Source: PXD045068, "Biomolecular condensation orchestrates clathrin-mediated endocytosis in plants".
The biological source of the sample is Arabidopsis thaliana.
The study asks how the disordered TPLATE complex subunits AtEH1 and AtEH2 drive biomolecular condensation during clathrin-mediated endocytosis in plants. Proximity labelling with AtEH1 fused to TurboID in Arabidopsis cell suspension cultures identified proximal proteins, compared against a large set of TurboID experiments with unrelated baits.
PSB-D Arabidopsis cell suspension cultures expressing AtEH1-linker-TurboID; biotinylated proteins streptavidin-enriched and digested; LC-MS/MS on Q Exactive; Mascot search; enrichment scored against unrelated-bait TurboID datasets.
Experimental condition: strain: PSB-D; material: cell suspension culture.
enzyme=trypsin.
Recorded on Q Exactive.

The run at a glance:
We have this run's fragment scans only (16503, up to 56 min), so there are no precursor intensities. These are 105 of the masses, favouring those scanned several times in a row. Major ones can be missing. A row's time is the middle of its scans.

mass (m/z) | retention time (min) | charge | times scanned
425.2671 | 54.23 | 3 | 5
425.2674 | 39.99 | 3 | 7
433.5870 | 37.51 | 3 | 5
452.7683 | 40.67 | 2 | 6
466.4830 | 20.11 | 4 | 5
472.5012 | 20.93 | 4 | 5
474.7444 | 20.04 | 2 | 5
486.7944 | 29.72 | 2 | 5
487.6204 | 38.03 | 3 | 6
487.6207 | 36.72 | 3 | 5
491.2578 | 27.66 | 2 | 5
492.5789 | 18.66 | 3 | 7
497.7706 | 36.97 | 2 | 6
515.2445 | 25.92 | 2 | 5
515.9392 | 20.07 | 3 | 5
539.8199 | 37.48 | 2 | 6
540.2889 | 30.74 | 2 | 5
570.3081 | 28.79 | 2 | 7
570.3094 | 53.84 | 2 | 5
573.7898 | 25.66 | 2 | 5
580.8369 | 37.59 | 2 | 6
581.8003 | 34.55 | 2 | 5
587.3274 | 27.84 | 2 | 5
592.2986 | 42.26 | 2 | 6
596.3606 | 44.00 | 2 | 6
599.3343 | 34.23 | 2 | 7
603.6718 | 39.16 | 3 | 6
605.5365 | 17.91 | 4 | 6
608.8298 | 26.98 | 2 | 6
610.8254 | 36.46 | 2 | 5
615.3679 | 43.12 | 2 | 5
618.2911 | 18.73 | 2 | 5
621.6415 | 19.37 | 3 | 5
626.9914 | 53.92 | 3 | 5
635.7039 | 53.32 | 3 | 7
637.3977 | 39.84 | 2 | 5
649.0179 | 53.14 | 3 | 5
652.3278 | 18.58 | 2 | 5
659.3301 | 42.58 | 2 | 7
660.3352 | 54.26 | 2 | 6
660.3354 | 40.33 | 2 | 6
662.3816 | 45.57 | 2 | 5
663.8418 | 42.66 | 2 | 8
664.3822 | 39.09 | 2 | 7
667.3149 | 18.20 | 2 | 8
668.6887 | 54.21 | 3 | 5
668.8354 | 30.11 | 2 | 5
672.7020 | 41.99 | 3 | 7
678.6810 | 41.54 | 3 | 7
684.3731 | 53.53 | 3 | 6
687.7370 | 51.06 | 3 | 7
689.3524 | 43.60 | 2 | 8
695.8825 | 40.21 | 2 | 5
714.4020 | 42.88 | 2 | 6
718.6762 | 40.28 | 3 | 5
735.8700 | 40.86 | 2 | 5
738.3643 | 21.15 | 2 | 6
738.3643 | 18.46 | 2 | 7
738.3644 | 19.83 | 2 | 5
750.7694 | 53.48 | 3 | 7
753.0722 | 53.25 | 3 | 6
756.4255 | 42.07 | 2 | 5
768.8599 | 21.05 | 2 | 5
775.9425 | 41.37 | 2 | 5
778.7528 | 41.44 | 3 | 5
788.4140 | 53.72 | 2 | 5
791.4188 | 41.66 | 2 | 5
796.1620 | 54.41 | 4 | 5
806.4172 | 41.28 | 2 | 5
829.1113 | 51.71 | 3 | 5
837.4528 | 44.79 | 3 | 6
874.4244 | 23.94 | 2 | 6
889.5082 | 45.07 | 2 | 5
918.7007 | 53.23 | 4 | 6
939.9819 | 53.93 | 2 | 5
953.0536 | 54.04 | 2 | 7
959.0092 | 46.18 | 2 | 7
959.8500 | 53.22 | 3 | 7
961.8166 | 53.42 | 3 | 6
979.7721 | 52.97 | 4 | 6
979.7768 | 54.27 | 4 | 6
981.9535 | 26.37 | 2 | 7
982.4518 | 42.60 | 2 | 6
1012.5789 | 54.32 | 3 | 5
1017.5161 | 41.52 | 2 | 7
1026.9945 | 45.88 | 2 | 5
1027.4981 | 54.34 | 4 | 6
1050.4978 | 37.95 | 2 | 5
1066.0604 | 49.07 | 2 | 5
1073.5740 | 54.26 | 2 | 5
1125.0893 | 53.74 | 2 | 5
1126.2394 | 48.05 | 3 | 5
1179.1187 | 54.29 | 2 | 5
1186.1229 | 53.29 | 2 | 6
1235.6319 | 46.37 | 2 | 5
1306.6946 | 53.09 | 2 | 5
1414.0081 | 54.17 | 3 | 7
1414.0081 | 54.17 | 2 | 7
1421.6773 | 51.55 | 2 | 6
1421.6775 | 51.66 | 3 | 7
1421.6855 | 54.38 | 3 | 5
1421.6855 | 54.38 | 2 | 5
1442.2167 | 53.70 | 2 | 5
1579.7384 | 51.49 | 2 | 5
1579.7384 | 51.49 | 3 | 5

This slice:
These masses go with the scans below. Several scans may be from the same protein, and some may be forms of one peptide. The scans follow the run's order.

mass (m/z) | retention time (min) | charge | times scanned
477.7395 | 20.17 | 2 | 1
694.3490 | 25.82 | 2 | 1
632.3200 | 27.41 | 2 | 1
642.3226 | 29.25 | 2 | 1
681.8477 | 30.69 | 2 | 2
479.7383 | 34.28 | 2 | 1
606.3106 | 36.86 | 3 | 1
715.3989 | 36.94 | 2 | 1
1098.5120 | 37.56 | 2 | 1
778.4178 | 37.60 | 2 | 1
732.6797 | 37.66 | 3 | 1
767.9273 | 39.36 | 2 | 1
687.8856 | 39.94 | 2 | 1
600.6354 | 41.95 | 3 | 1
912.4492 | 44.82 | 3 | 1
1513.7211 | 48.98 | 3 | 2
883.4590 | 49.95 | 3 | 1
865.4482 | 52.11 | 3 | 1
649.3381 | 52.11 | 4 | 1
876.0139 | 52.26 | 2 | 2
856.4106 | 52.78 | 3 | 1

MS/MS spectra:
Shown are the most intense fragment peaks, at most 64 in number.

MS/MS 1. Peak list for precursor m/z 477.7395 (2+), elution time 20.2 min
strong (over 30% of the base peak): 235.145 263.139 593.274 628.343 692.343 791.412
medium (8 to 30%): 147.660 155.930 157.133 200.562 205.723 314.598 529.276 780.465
Assignments: y7 at 791.412; b2 at 263.139; b6 at 692.343; a2 at 235.145
Putative peptide: YVALNMLM
Estimated confidence: 0.40
Other possibilities: none

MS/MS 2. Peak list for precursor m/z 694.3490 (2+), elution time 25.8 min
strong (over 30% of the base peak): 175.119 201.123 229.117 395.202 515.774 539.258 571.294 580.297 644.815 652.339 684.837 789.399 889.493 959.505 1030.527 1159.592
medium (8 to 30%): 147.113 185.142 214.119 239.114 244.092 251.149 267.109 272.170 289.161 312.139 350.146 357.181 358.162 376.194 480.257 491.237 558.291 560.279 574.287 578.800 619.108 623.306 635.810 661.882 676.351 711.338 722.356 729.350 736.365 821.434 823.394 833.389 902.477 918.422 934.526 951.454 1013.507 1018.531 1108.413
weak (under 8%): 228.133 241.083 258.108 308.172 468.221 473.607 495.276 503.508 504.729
Assignments: y1 at 175.119; y2 at 289.161; y3 at 376.194; y4 at 539.258; y5 at 652.339; y6 at 789.399; y6²⁺ at 395.202; y7 at 902.477; y8 at 959.505; y8²⁺ at 480.257; y9 at 1030.527; y9²⁺ at 515.774; y10 at 1159.592; y10²⁺ at 580.297; y11²⁺ at 644.815; b2 at 229.117; b3 at 358.162; b7 at 736.365; y9-NH3 at 1013.507; y10-H2O²⁺ at 571.294; y11-H2O²⁺ at 635.810; a2 at 201.123; internal LH at 251.149; internal EAG at 258.108; internal GLH at 308.172
Putative peptide: VEEAGLHLYSNR
Estimated confidence: 0.99
Other possibilities: none

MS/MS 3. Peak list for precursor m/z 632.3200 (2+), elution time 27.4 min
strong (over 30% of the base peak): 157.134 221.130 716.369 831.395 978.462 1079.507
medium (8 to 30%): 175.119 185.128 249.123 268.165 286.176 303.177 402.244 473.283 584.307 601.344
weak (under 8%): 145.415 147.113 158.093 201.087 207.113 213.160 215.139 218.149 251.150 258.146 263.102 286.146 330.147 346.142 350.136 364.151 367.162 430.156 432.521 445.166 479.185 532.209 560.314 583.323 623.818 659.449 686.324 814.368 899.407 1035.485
Assignments: y1 at 175.119; y2 at 303.177; y3 at 402.244; y4 at 473.283; y5 at 601.344; y6 at 716.369; y7 at 831.395; y8 at 978.462; y9 at 1079.507; b2 at 185.128; b3 at 286.176; y1-NH3 at 158.093; y7-NH3 at 814.368; b3-H2O at 268.165; a2 at 157.134; internal IT at 215.139; internal TF-CO at 221.130; internal TF at 249.123; internal FD at 263.102; internal TFD-H2O at 346.142; internal TFD at 364.151; internal DDQA at 430.156
Putative peptide: AITFDDQAVQR
Estimated confidence: 0.99
Other possibilities: none

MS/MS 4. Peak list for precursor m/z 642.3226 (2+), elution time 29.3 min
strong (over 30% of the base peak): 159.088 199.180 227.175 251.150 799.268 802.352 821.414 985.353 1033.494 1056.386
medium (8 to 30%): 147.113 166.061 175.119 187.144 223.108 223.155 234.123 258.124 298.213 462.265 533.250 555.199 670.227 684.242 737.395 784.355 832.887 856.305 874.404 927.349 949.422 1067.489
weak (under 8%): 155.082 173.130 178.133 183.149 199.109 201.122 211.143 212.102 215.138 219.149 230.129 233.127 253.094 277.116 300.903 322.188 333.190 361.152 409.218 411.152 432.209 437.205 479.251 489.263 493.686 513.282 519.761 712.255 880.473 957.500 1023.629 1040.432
Assignments: y1 at 175.119; y4 at 462.265; y7 at 821.414; y9 at 1033.494; b2 at 251.150; a2 at 223.155
Putative peptide: LHPDPFDSISR
Estimated confidence: 0.90
Other possibilities: none

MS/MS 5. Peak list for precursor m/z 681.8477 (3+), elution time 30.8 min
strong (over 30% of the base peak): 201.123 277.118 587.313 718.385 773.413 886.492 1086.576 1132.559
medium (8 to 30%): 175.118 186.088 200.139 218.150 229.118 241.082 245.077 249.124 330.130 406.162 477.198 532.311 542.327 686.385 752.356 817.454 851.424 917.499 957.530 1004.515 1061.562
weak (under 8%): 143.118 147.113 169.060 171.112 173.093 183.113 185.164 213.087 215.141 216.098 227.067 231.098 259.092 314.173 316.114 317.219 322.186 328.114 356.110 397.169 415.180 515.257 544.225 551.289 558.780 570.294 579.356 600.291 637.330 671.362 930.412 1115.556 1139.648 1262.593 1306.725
Assignments: nothing assigned
Putative peptide: unassigned
Some peaks fit a peptide that may have been co-isolated: FEEAISVPVSER (2+), giving y1 at 175.118; b2 at 277.118; b3 at 406.162; b4 at 477.198; y5 at 587.313; y6 at 686.385; y7 at 773.413; y9 at 957.530; y10 at 1086.576

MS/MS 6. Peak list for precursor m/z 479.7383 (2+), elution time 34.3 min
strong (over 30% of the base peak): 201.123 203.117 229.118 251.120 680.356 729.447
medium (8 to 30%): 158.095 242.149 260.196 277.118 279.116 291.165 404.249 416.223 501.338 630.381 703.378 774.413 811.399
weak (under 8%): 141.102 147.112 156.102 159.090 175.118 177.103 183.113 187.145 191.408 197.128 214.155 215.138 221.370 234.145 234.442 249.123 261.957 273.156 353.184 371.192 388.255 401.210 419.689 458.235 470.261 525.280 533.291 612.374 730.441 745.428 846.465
Assignments: y1 at 147.112; y2 at 234.145; y3 at 291.165; y4 at 404.249; y5 at 533.291; y6 at 680.356; y7 at 811.399; b2 at 279.116; y3-H2O at 273.156; a2 at 251.120
Putative peptide: FMFELGSK
Estimated confidence: 0.99
Other possibilities: none
Apparently also in the isolation window: DIVELQLK (2+), giving b2 at 229.118; y2 at 260.196; y3 at 388.255; y4 at 501.338; y5 at 630.381; y6 at 729.447

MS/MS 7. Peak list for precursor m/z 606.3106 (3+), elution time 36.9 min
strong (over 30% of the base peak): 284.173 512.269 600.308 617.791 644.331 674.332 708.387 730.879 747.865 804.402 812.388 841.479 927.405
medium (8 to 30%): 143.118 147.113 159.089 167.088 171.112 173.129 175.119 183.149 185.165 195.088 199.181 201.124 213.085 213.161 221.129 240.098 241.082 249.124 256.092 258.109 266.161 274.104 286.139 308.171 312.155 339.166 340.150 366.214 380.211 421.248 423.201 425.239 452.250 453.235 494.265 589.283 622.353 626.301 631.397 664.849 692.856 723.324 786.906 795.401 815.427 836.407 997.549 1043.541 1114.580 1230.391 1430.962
Assignments: y1 at 147.113; y2 at 284.173; y4 at 512.269; y5 at 626.301; y6 at 812.388; y7 at 927.405; y9²⁺ at 589.283; y10²⁺ at 617.791; y11²⁺ at 674.332; y12²⁺ at 730.879; b2 at 258.109; y2-H2O at 266.161; y14-NH3²⁺ at 836.407; b2-H2O at 240.098; b2-NH3 at 241.082; b3-H2O at 339.166; b3-NH3 at 340.150; b4-H2O at 452.250; b4-NH3 at 453.235; b6-H2O at 622.353; b7-H2O²⁺ at 380.211; b9-H2O²⁺ at 494.265; b11-H2O²⁺ at 644.331; b12-H2O²⁺ at 692.856; prec-H2O³⁺ at 600.308; internal LG-CO at 143.118; internal LG at 171.112; internal VL-CO at 185.165; internal GH at 195.088; internal VL at 213.161; internal LGH at 308.171; internal GHLD at 423.201; immonium W at 159.089
Putative peptide: QEVLLGHLDWNPMHK
Estimated confidence: 0.99
Other possibilities: none

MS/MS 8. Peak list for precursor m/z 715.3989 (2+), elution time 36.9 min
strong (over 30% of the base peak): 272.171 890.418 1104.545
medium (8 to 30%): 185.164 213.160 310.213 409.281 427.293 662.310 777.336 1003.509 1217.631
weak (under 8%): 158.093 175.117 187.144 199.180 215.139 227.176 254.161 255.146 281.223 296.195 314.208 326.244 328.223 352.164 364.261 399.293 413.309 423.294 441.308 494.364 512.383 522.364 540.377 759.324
Assignments: y1 at 175.117; y2 at 272.171; y6 at 662.310; y7 at 777.336; y8 at 890.418; y9 at 1003.509; y10 at 1104.545; y11 at 1217.631; b2 at 213.160; b3 at 326.244; b4 at 427.293; b5 at 540.377; y1-NH3 at 158.093; y2-H2O at 254.161; y2-NH3 at 255.146; y7-H2O at 759.324; b4-H2O at 409.281; b5-H2O at 522.364; a2 at 185.164; a5 at 512.383; internal LT-CO at 187.144; internal LL-CO at 199.180; internal LT at 215.139; internal LL at 227.176; internal LLT-H2O at 310.213; internal LLT at 328.223; internal LLTI at 441.308
Putative peptide: VLLTILDTSSDPR
Estimated confidence: 0.99
Other possibilities: none

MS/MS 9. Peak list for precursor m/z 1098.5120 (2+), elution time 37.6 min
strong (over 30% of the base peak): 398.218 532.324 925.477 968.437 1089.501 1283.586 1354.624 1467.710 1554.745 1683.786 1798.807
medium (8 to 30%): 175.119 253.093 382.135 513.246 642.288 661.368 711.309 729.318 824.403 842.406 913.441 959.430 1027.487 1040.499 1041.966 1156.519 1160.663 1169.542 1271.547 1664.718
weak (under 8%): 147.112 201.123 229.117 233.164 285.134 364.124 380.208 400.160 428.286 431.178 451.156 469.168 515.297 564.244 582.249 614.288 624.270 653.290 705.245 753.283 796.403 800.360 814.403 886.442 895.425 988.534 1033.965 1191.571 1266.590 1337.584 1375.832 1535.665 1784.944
Assignments: y1 at 175.119; y4 at 532.324; y5 at 661.368; y7 at 925.477; y8 at 1040.499; y9 at 1169.542; y10 at 1283.586; y11 at 1354.624; y12 at 1467.710; y13 at 1554.745; y14 at 1683.786; y15 at 1798.807; y16²⁺ at 968.437; y17²⁺ at 1041.966; b3 at 398.218; b4 at 513.246; b5 at 642.288; b6 at 729.318; b7 at 842.406; b8 at 913.441; b9 at 1027.487; b10 at 1156.519; b11 at 1271.547; b13 at 1535.665; b14 at 1664.718; y4-NH3 at 515.297; y11-NH3 at 1337.584; y16-H2O²⁺ at 959.430; b3-H2O at 380.208; b5-H2O at 624.270; b6-H2O at 711.309; b7-H2O at 824.403; b8-H2O at 895.425; a2 at 233.164; a5 at 614.288; a7 at 814.403; prec-H2O²⁺ at 1089.501; internal SL at 201.123; internal HD at 253.093; internal FH at 285.134; internal HDE-H2O at 364.124; internal HDE at 382.135; internal FHD at 400.160; internal HDES at 469.168
Putative peptide: LFHDESLANEDTYEPFLR
Estimated confidence: 0.99
Other possibilities: none

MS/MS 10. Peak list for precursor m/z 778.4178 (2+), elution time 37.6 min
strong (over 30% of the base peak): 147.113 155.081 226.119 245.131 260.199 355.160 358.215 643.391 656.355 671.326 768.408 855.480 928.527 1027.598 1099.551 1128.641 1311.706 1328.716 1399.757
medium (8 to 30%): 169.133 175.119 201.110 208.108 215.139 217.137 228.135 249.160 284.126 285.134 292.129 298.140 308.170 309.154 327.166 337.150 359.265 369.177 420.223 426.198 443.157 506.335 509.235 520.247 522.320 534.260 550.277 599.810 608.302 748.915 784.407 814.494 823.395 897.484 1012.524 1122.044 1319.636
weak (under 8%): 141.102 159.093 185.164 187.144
Assignments: y1 at 175.119; y4 at 420.223; y5 at 534.260; y6 at 671.326; y7 at 784.407; y8 at 897.484; y9 at 1012.524; y10 at 1099.551; y10²⁺ at 550.277; y11²⁺ at 599.810; y12 at 1311.706; y12²⁺ at 656.355; b2 at 245.131; b3 at 358.215; a2 at 217.137
Putative peptide: LMLVSDILHNSSAR
Estimated confidence: 0.85
Other possibilities: LMLVSDIIHNSSAR, 0.10
Leucine and isoleucine cannot be told apart here.
Apparently also in the isolation window: GPAEATVDAVHFVLK (2+), giving y1 at 147.113; b2 at 155.081; b3 at 226.119; y2 at 260.199; b4 at 355.160; y3 at 359.265; b5 at 426.198; y4 at 506.335; y5 at 643.391; y8 at 928.527; y9 at 1027.598; y10 at 1128.641; y12 at 1328.716; y13 at 1399.757

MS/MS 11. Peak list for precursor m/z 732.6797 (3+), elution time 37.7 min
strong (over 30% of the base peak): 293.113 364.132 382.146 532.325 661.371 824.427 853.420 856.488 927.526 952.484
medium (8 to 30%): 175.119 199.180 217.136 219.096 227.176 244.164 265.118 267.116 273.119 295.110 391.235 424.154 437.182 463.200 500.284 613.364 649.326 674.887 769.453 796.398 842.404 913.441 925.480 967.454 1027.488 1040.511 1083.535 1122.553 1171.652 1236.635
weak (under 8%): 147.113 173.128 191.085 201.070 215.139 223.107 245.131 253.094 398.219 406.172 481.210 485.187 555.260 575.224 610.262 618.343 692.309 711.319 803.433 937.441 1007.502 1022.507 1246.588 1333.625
The same neutral mass as scan 9, in a different charge state and at about the same time. The peaks in common include that scan's b7, b8, b9, y1, y4, y5, y7 and y8.
Assignments: y1 at 175.119; y4 at 532.325; y5 at 661.371; y6 at 824.427; y7 at 925.480; y8 at 1040.511; b3 at 398.219; b7 at 842.404; b8 at 913.441; b9 at 1027.488
Putative peptide: LFHDESLANEDTYEPFLR
Estimated confidence: 0.99
Other possibilities: none
Apparently also in the isolation window: MSYMVGFGSNFPK (2+), giving y1 at 147.113; y2 at 244.164; b3 at 382.146; y3 at 391.235; y6 at 649.326; y7 at 796.398; y8 at 853.420; y9 at 952.484; y10 at 1083.535; y11 at 1246.588; y12 at 1333.625

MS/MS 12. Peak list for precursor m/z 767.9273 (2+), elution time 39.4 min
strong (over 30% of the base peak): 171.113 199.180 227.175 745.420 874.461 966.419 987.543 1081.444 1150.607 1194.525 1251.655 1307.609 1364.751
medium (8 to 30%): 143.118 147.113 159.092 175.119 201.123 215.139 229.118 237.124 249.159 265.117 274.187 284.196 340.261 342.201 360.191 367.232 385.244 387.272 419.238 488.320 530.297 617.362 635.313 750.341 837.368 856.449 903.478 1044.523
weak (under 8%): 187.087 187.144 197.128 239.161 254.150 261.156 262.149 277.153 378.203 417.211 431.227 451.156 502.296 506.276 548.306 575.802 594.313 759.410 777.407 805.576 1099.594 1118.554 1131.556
Assignments: y1 at 175.119; y2 at 274.187; y3 at 387.272; y4 at 488.320; y5 at 617.362; y6 at 745.420; y7 at 874.461; y8 at 987.543; y9 at 1150.607; y9²⁺ at 575.802; y10 at 1251.655; y11 at 1364.751; b2 at 171.113; b3 at 284.196; b4 at 385.244; b5 at 548.306; y7-H2O at 856.449; b4-H2O at 367.232; b5-H2O at 530.297; b10-NH3 at 1131.556; a2 at 143.118; prec-NH3²⁺ at 759.410; internal LT-CO at 187.144; internal LT-H2O at 197.128; internal LT at 215.139; internal TY-CO at 237.124; internal YL-CO at 249.159; internal TY at 265.117; internal YL at 277.153; internal LTY-H2O at 360.191; internal LTY at 378.203
Putative peptide: AVLTYLEQETLVR
Estimated confidence: 0.99
Other possibilities: none

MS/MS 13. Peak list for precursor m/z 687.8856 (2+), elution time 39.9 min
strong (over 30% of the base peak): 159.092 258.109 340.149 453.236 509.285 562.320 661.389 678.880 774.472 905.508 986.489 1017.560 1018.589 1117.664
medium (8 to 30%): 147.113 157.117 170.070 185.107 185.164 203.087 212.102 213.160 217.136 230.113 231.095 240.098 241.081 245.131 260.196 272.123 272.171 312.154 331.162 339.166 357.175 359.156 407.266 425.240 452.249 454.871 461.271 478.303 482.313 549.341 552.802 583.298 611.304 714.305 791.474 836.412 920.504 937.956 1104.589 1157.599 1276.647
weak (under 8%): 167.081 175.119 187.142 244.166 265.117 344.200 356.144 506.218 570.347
Assignments: y1 at 147.113; y2 at 260.196; y4 at 461.271; y5 at 562.320; y6 at 661.389; y7 at 774.472; y8 at 905.508; y9 at 1018.589; y10 at 1117.664; b2 at 258.109; b3 at 357.175; b2-H2O at 240.098; b2-NH3 at 241.081; b3-H2O at 339.166; b3-NH3 at 340.149; b4-H2O at 452.249; b4-NH3 at 453.236; b5-H2O at 583.298; a2 at 230.113; prec-H2O²⁺ at 678.880; internal VL-CO at 185.164; internal VL at 213.160; internal LM-CO at 217.136; internal LM at 245.131; internal VLM at 344.200
Putative peptide: QEVLMLVTNSLK
Estimated confidence: 0.99
Other possibilities: none

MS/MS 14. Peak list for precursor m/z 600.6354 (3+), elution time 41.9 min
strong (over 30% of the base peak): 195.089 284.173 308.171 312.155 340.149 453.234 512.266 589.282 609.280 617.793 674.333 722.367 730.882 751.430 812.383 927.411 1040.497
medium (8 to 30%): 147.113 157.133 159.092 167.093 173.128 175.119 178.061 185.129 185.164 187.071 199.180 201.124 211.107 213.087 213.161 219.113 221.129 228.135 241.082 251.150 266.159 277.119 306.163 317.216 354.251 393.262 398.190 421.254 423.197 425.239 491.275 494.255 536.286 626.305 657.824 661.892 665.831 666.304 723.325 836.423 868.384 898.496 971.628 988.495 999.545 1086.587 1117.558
Relative to scan 7, this peptide measures about 17.03 Da lighter. Recurring here: scan 7's y4, y5, y6, y7, y9²⁺, y10²⁺, y11²⁺ and y12²⁺. Moved by the same mass: scan 7's b2 to 241.082.
Assignments: y1 at 147.113; y2 at 284.173; y4 at 512.266; y5 at 626.305; y6 at 812.383; y7 at 927.411; y8 at 1040.497; y9²⁺ at 589.282; y10²⁺ at 617.793; y11²⁺ at 674.333; y12²⁺ at 730.882; b2 at 241.082; b3 at 340.149; b4 at 453.234; y2-H2O at 266.159; y3-NH3 at 398.190; y4-H2O at 494.255; y5-NH3 at 609.280; y12-NH3²⁺ at 722.367; y14-NH3²⁺ at 836.423; a2 at 213.087; a3 at 312.155; a4 at 425.239; internal GH-CO at 167.093; internal VL-CO at 185.164; internal GH at 195.089; internal VL at 213.161; internal HL at 251.150; internal LGH at 308.171; internal LLGH at 421.254; internal GHLD at 423.197; immonium W at 159.092
Putative peptide: (-17.03)-QEVLLGHLDWNPMHK
Estimated confidence: 0.99
Other possibilities: none

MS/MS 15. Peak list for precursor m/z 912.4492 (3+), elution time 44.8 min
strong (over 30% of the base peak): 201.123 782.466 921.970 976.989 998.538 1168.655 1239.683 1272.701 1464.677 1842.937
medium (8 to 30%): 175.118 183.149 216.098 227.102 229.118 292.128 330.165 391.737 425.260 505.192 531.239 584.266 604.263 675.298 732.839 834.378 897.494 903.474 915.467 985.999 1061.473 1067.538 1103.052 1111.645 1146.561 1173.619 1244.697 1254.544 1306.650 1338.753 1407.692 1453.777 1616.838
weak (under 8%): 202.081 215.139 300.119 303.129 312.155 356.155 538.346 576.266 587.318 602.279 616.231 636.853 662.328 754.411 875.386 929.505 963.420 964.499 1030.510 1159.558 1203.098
Assignments: y1 at 175.118; y3 at 425.260; y4 at 538.346; y6 at 782.466; y6²⁺ at 391.737; y7 at 897.494; y8 at 998.538; y10 at 1168.655; y11 at 1239.683; y12 at 1338.753; y13 at 1453.777; y14 at 1616.838; y16 at 1842.937; y16²⁺ at 921.970; y17²⁺ at 985.999; y18²⁺ at 1067.538; y19²⁺ at 1103.052; y20²⁺ at 1146.561; b2 at 229.118; b3 at 330.165; b5 at 531.239; b6 at 602.279; y17-H2O²⁺ at 976.989; b3-H2O at 312.155; b6-H2O at 584.266; b8-H2O at 875.386; a2 at 201.123; internal NS at 202.081; internal IT at 215.139; internal TN at 216.098; internal PE at 227.102; internal YQ at 292.128; internal TNS at 303.129; internal PEYD at 505.192; internal PEYDV at 604.263; internal PEYDVA at 675.298
Putative peptide: DITNSAYQPEYDVAGITDPFLHIR
Estimated confidence: 0.99
Other possibilities: none

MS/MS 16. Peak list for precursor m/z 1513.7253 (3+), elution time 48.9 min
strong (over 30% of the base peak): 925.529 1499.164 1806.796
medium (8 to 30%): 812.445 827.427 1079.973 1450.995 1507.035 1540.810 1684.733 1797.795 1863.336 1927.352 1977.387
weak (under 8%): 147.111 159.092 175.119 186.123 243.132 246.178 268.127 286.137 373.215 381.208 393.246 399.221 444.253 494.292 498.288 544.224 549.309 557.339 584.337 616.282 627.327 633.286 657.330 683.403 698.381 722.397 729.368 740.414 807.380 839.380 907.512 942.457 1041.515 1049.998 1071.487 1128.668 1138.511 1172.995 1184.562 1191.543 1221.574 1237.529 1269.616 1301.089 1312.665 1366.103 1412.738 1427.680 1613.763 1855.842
Assignments: nothing assigned
Putative peptide: no reliable match

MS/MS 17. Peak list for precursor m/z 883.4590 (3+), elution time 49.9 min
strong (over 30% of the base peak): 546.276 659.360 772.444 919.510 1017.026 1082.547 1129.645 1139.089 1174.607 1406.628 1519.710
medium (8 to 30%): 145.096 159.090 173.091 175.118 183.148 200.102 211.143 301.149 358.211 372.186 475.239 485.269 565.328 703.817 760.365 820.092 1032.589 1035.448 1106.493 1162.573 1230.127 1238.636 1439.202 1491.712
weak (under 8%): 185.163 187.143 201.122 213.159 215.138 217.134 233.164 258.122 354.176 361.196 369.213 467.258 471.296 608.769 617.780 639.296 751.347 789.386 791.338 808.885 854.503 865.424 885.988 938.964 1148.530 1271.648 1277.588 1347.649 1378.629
Assignments: y1 at 175.118; y2 at 361.196; y3 at 475.239; y4 at 546.276; y5 at 659.360; y6 at 772.444; y7 at 919.510; y8 at 1032.589; y9 at 1129.645; y9²⁺ at 565.328; y14²⁺ at 885.988; y16²⁺ at 1017.026; y17²⁺ at 1082.547; y18²⁺ at 1139.089; y19²⁺ at 1174.607; y20²⁺ at 1238.636; b2 at 173.091; b3 at 301.149; b4 at 372.186; b5 at 485.269; b11 at 1277.588; b11²⁺ at 639.296; b12 at 1406.628; b12²⁺ at 703.817; b13 at 1519.710; b13²⁺ at 760.365; b14²⁺ at 808.885; b15²⁺ at 865.424; b16²⁺ at 938.964; y20-NH3²⁺ at 1230.127; b4-H2O at 354.176; b5-H2O at 467.258; b13-H2O²⁺ at 751.347; a2 at 145.096; a12 at 1378.629; a13 at 1491.712; internal LP-CO at 183.148; internal AQ at 200.102; internal LP at 211.143; internal PLF at 358.211; internal LPLF at 471.296; immonium W at 159.090
Putative peptide: TAQALMDFNREELPLFILANWR
Estimated confidence: 0.99
Other possibilities: none

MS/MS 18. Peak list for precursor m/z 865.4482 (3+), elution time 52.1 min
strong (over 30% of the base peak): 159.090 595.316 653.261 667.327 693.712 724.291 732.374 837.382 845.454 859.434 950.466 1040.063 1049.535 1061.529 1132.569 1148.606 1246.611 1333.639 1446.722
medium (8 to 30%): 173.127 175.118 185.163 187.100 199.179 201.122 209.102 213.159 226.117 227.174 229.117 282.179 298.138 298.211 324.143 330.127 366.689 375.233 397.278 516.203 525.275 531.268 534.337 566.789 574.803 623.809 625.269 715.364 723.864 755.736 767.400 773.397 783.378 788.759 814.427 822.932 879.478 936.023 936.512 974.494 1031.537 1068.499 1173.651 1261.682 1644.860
Assignments: y1 at 175.118; y3 at 375.233; y5 at 595.316; y6 at 732.374; y6²⁺ at 366.689; y7 at 845.454; y8 at 974.494; y9 at 1061.529; y9²⁺ at 531.268; y10 at 1132.569; y10²⁺ at 566.789; y11 at 1246.611; y11²⁺ at 623.809; y12 at 1333.639; y12²⁺ at 667.327; y13 at 1446.722; y13²⁺ at 723.864; y14²⁺ at 773.397; y15 at 1644.860; y15²⁺ at 822.932; y16²⁺ at 879.478; y17²⁺ at 936.023; y19²⁺ at 1040.063; y20³⁺ at 755.736; y21³⁺ at 788.759; b3 at 330.127; b4 at 516.203; b5 at 653.261; b6 at 724.291; b7 at 837.382; b8 at 950.466; b9 at 1049.535; b9²⁺ at 525.275; b10 at 1148.606; b10²⁺ at 574.803; b11 at 1261.682; b14²⁺ at 767.400; y15-NH3²⁺ at 814.427; a5 at 625.269; prec-H2O³⁺ at 859.434; internal IS-CO at 173.127; internal IV-CO at 185.163; internal LI-CO at 199.179; internal IS at 201.122; internal HA at 209.102; internal IV at 213.159; internal LI at 227.174; internal ALI at 298.211; internal WH at 324.143; internal ALIV at 397.278; immonium W at 159.090
Putative peptide: DDVWHALIVVISNASELHGYTVR
Estimated confidence: 0.99
Other possibilities: none

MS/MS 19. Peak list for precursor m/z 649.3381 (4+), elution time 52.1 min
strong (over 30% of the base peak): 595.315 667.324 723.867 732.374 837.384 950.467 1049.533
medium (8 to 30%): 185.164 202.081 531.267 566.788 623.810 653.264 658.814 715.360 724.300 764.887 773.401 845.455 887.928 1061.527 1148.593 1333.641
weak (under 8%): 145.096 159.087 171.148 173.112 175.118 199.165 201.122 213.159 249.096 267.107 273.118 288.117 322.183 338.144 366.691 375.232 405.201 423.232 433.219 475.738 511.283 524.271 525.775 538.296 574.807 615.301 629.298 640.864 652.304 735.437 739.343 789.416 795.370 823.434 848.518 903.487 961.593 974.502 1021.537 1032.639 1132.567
The same neutral mass as scan 18, in a different charge state and at about the same time. The peaks in common include scan 18's y9²⁺, y10, y10²⁺, y11²⁺, y12, y12²⁺, y13²⁺ and y14²⁺.
Assignments: y1 at 175.118; y3 at 375.232; y4 at 538.296; y5 at 595.315; y6 at 732.374; y6²⁺ at 366.691; y7 at 845.455; y7²⁺ at 423.232; y8 at 974.502; y9 at 1061.527; y9²⁺ at 531.267; y10 at 1132.567; y10²⁺ at 566.788; y11²⁺ at 623.810; y12 at 1333.641; y12²⁺ at 667.324; y13²⁺ at 723.867; y14²⁺ at 773.401; b5 at 653.264; b6 at 724.300; b7 at 837.384; b8 at 950.467; b8²⁺ at 475.738; b9 at 1049.533; b10 at 1148.593; b10²⁺ at 574.807; y11-NH3²⁺ at 615.301; y12-NH3²⁺ at 658.814; y14-NH3²⁺ at 764.887; a9 at 1021.537; internal IV-CO at 185.164; internal IS at 201.122; internal SN at 202.081; internal IV at 213.159; internal SNA at 273.118; internal ASE at 288.117; internal HAL at 322.183
Putative peptide: DDVWHALIVVISNASELHGYTVR
Estimated confidence: 0.99
Other possibilities: none

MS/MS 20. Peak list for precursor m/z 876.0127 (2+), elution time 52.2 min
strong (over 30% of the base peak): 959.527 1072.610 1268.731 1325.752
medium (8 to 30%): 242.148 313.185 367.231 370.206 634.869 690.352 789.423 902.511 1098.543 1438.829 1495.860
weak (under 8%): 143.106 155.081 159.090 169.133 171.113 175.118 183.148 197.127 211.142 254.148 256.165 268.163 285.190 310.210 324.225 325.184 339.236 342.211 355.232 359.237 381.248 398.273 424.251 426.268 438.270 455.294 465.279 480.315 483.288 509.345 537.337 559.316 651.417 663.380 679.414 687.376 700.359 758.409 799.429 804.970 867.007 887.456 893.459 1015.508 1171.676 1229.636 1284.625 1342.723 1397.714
Assignments: nothing assigned
Putative peptide: not identified

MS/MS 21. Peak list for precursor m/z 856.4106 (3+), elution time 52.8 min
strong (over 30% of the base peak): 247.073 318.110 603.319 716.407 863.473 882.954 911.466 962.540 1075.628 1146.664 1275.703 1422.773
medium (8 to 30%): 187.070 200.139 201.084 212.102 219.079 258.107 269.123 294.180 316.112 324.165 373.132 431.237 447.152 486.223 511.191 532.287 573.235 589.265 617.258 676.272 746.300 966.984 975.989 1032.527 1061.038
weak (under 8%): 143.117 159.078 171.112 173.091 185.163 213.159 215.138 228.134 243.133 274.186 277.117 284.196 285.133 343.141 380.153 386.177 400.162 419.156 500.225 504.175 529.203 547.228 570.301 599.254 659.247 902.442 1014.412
Assignments: y2 at 294.180; y3 at 431.237; y4 at 532.287; y5 at 603.319; y6 at 716.407; y7 at 863.473; y8 at 962.540; y9 at 1075.628; y10 at 1146.664; y11 at 1275.703; y12 at 1422.773; y15²⁺ at 882.954; y16²⁺ at 911.466; y17²⁺ at 975.989; y18²⁺ at 1032.527; y19²⁺ at 1061.038; b2 at 247.073; b3 at 318.110; b4 at 447.152; b5 at 504.175; b6 at 617.258; b7 at 746.300; b10 at 1014.412; y17-H2O²⁺ at 966.984; b6-H2O at 599.254; a2 at 219.079; a4 at 419.156; a6 at 589.265; internal GL-CO at 143.117; internal GL at 171.112; internal AT at 173.091; internal LV-CO at 185.163; internal DA at 187.070; internal PN at 212.102; internal LV at 213.159; internal LE-CO at 215.138; internal LE at 243.133; internal AEG at 258.107; internal GPN at 269.123; internal FE at 277.117; internal ALV at 284.196; internal HF at 285.133; internal DAE at 316.112; internal PNM at 343.141; internal DAEG at 373.132; internal GPNM at 400.162
Putative peptide: MDAEGLEGPNMFEALVFLATHFK
Estimated confidence: 0.99
Other possibilities: none

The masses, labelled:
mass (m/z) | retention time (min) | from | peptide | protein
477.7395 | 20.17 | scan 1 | YVALNMLM (only a guess) | GAMMA-ADR (or a close relative), if the peptide is right
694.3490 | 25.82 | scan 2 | VEEAGLHLYSNR | DNA polymerase alpha subunit B (Q9FXC8)
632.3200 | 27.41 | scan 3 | AITFDDQAVQR | GAMMA-ADR
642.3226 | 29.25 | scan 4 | LHPDPFDSISR | DNA polymerase alpha subunit B (Q9FXC8)
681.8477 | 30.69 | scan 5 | unknown | -
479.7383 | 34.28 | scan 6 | FMFELGSK | RRC1
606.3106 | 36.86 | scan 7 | QEVLLGHLDWNPMHK | VHA-H
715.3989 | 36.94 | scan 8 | VLLTILDTSSDPR | VHA-H
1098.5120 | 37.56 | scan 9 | LFHDESLANEDTYEPFLR | VHA-H
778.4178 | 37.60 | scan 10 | LMLVSDILHNSSAR | RRC1 (or a close relative)
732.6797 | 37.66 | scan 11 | LFHDESLANEDTYEPFLR | VHA-H
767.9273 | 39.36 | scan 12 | AVLTYLEQETLVR | a variant or close relative of GAMMA-ADR
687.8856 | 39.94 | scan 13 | QEVLMLVTNSLK | GAMMA-ADR (or a close relative)
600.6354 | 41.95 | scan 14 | (-17.03)-QEVLLGHLDWNPMHK | VHA-H
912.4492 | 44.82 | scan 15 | DITNSAYQPEYDVAGITDPFLHIR | GAMMA-ADR
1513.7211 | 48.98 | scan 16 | unknown | -
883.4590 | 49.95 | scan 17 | TAQALMDFNREELPLFILANWR | ACC1
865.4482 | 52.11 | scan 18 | DDVWHALIVVISNASELHGYTVR | GAMMA-ADR
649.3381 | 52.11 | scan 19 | DDVWHALIVVISNASELHGYTVR | GAMMA-ADR
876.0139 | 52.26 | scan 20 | unknown | -
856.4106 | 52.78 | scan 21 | MDAEGLEGPNMFEALVFLATHFK | APC8

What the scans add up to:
- Scans 2 and 4: 2 peptides of DNA polymerase alpha subunit B (Q9FXC8). These scans cover residues 83-94 and 121-131 of its 803 residues.
- Scans 3, 12, 13, 15, 18 and 19: 5 peptides of AP-1 complex subunit gamma-1 (GAMMA-ADR, Q84K16) or of its close relatives. Scan 1 may belong here too.
- Scans 6 and 10: 2 peptides of Protein RRC1 (RRC1, Q9C5J3). These scans cover residues 360-367 and 498-511 of its 946 residues. 1 of the peptides could also come from a close relative.
- Scans 7, 8, 9, 11 and 14: 3 peptides of V-type proton ATPase subunit H (VHA-H, Q9LX65). These scans cover residues 94-111, 327-341 and 363-375 of its 441 residues.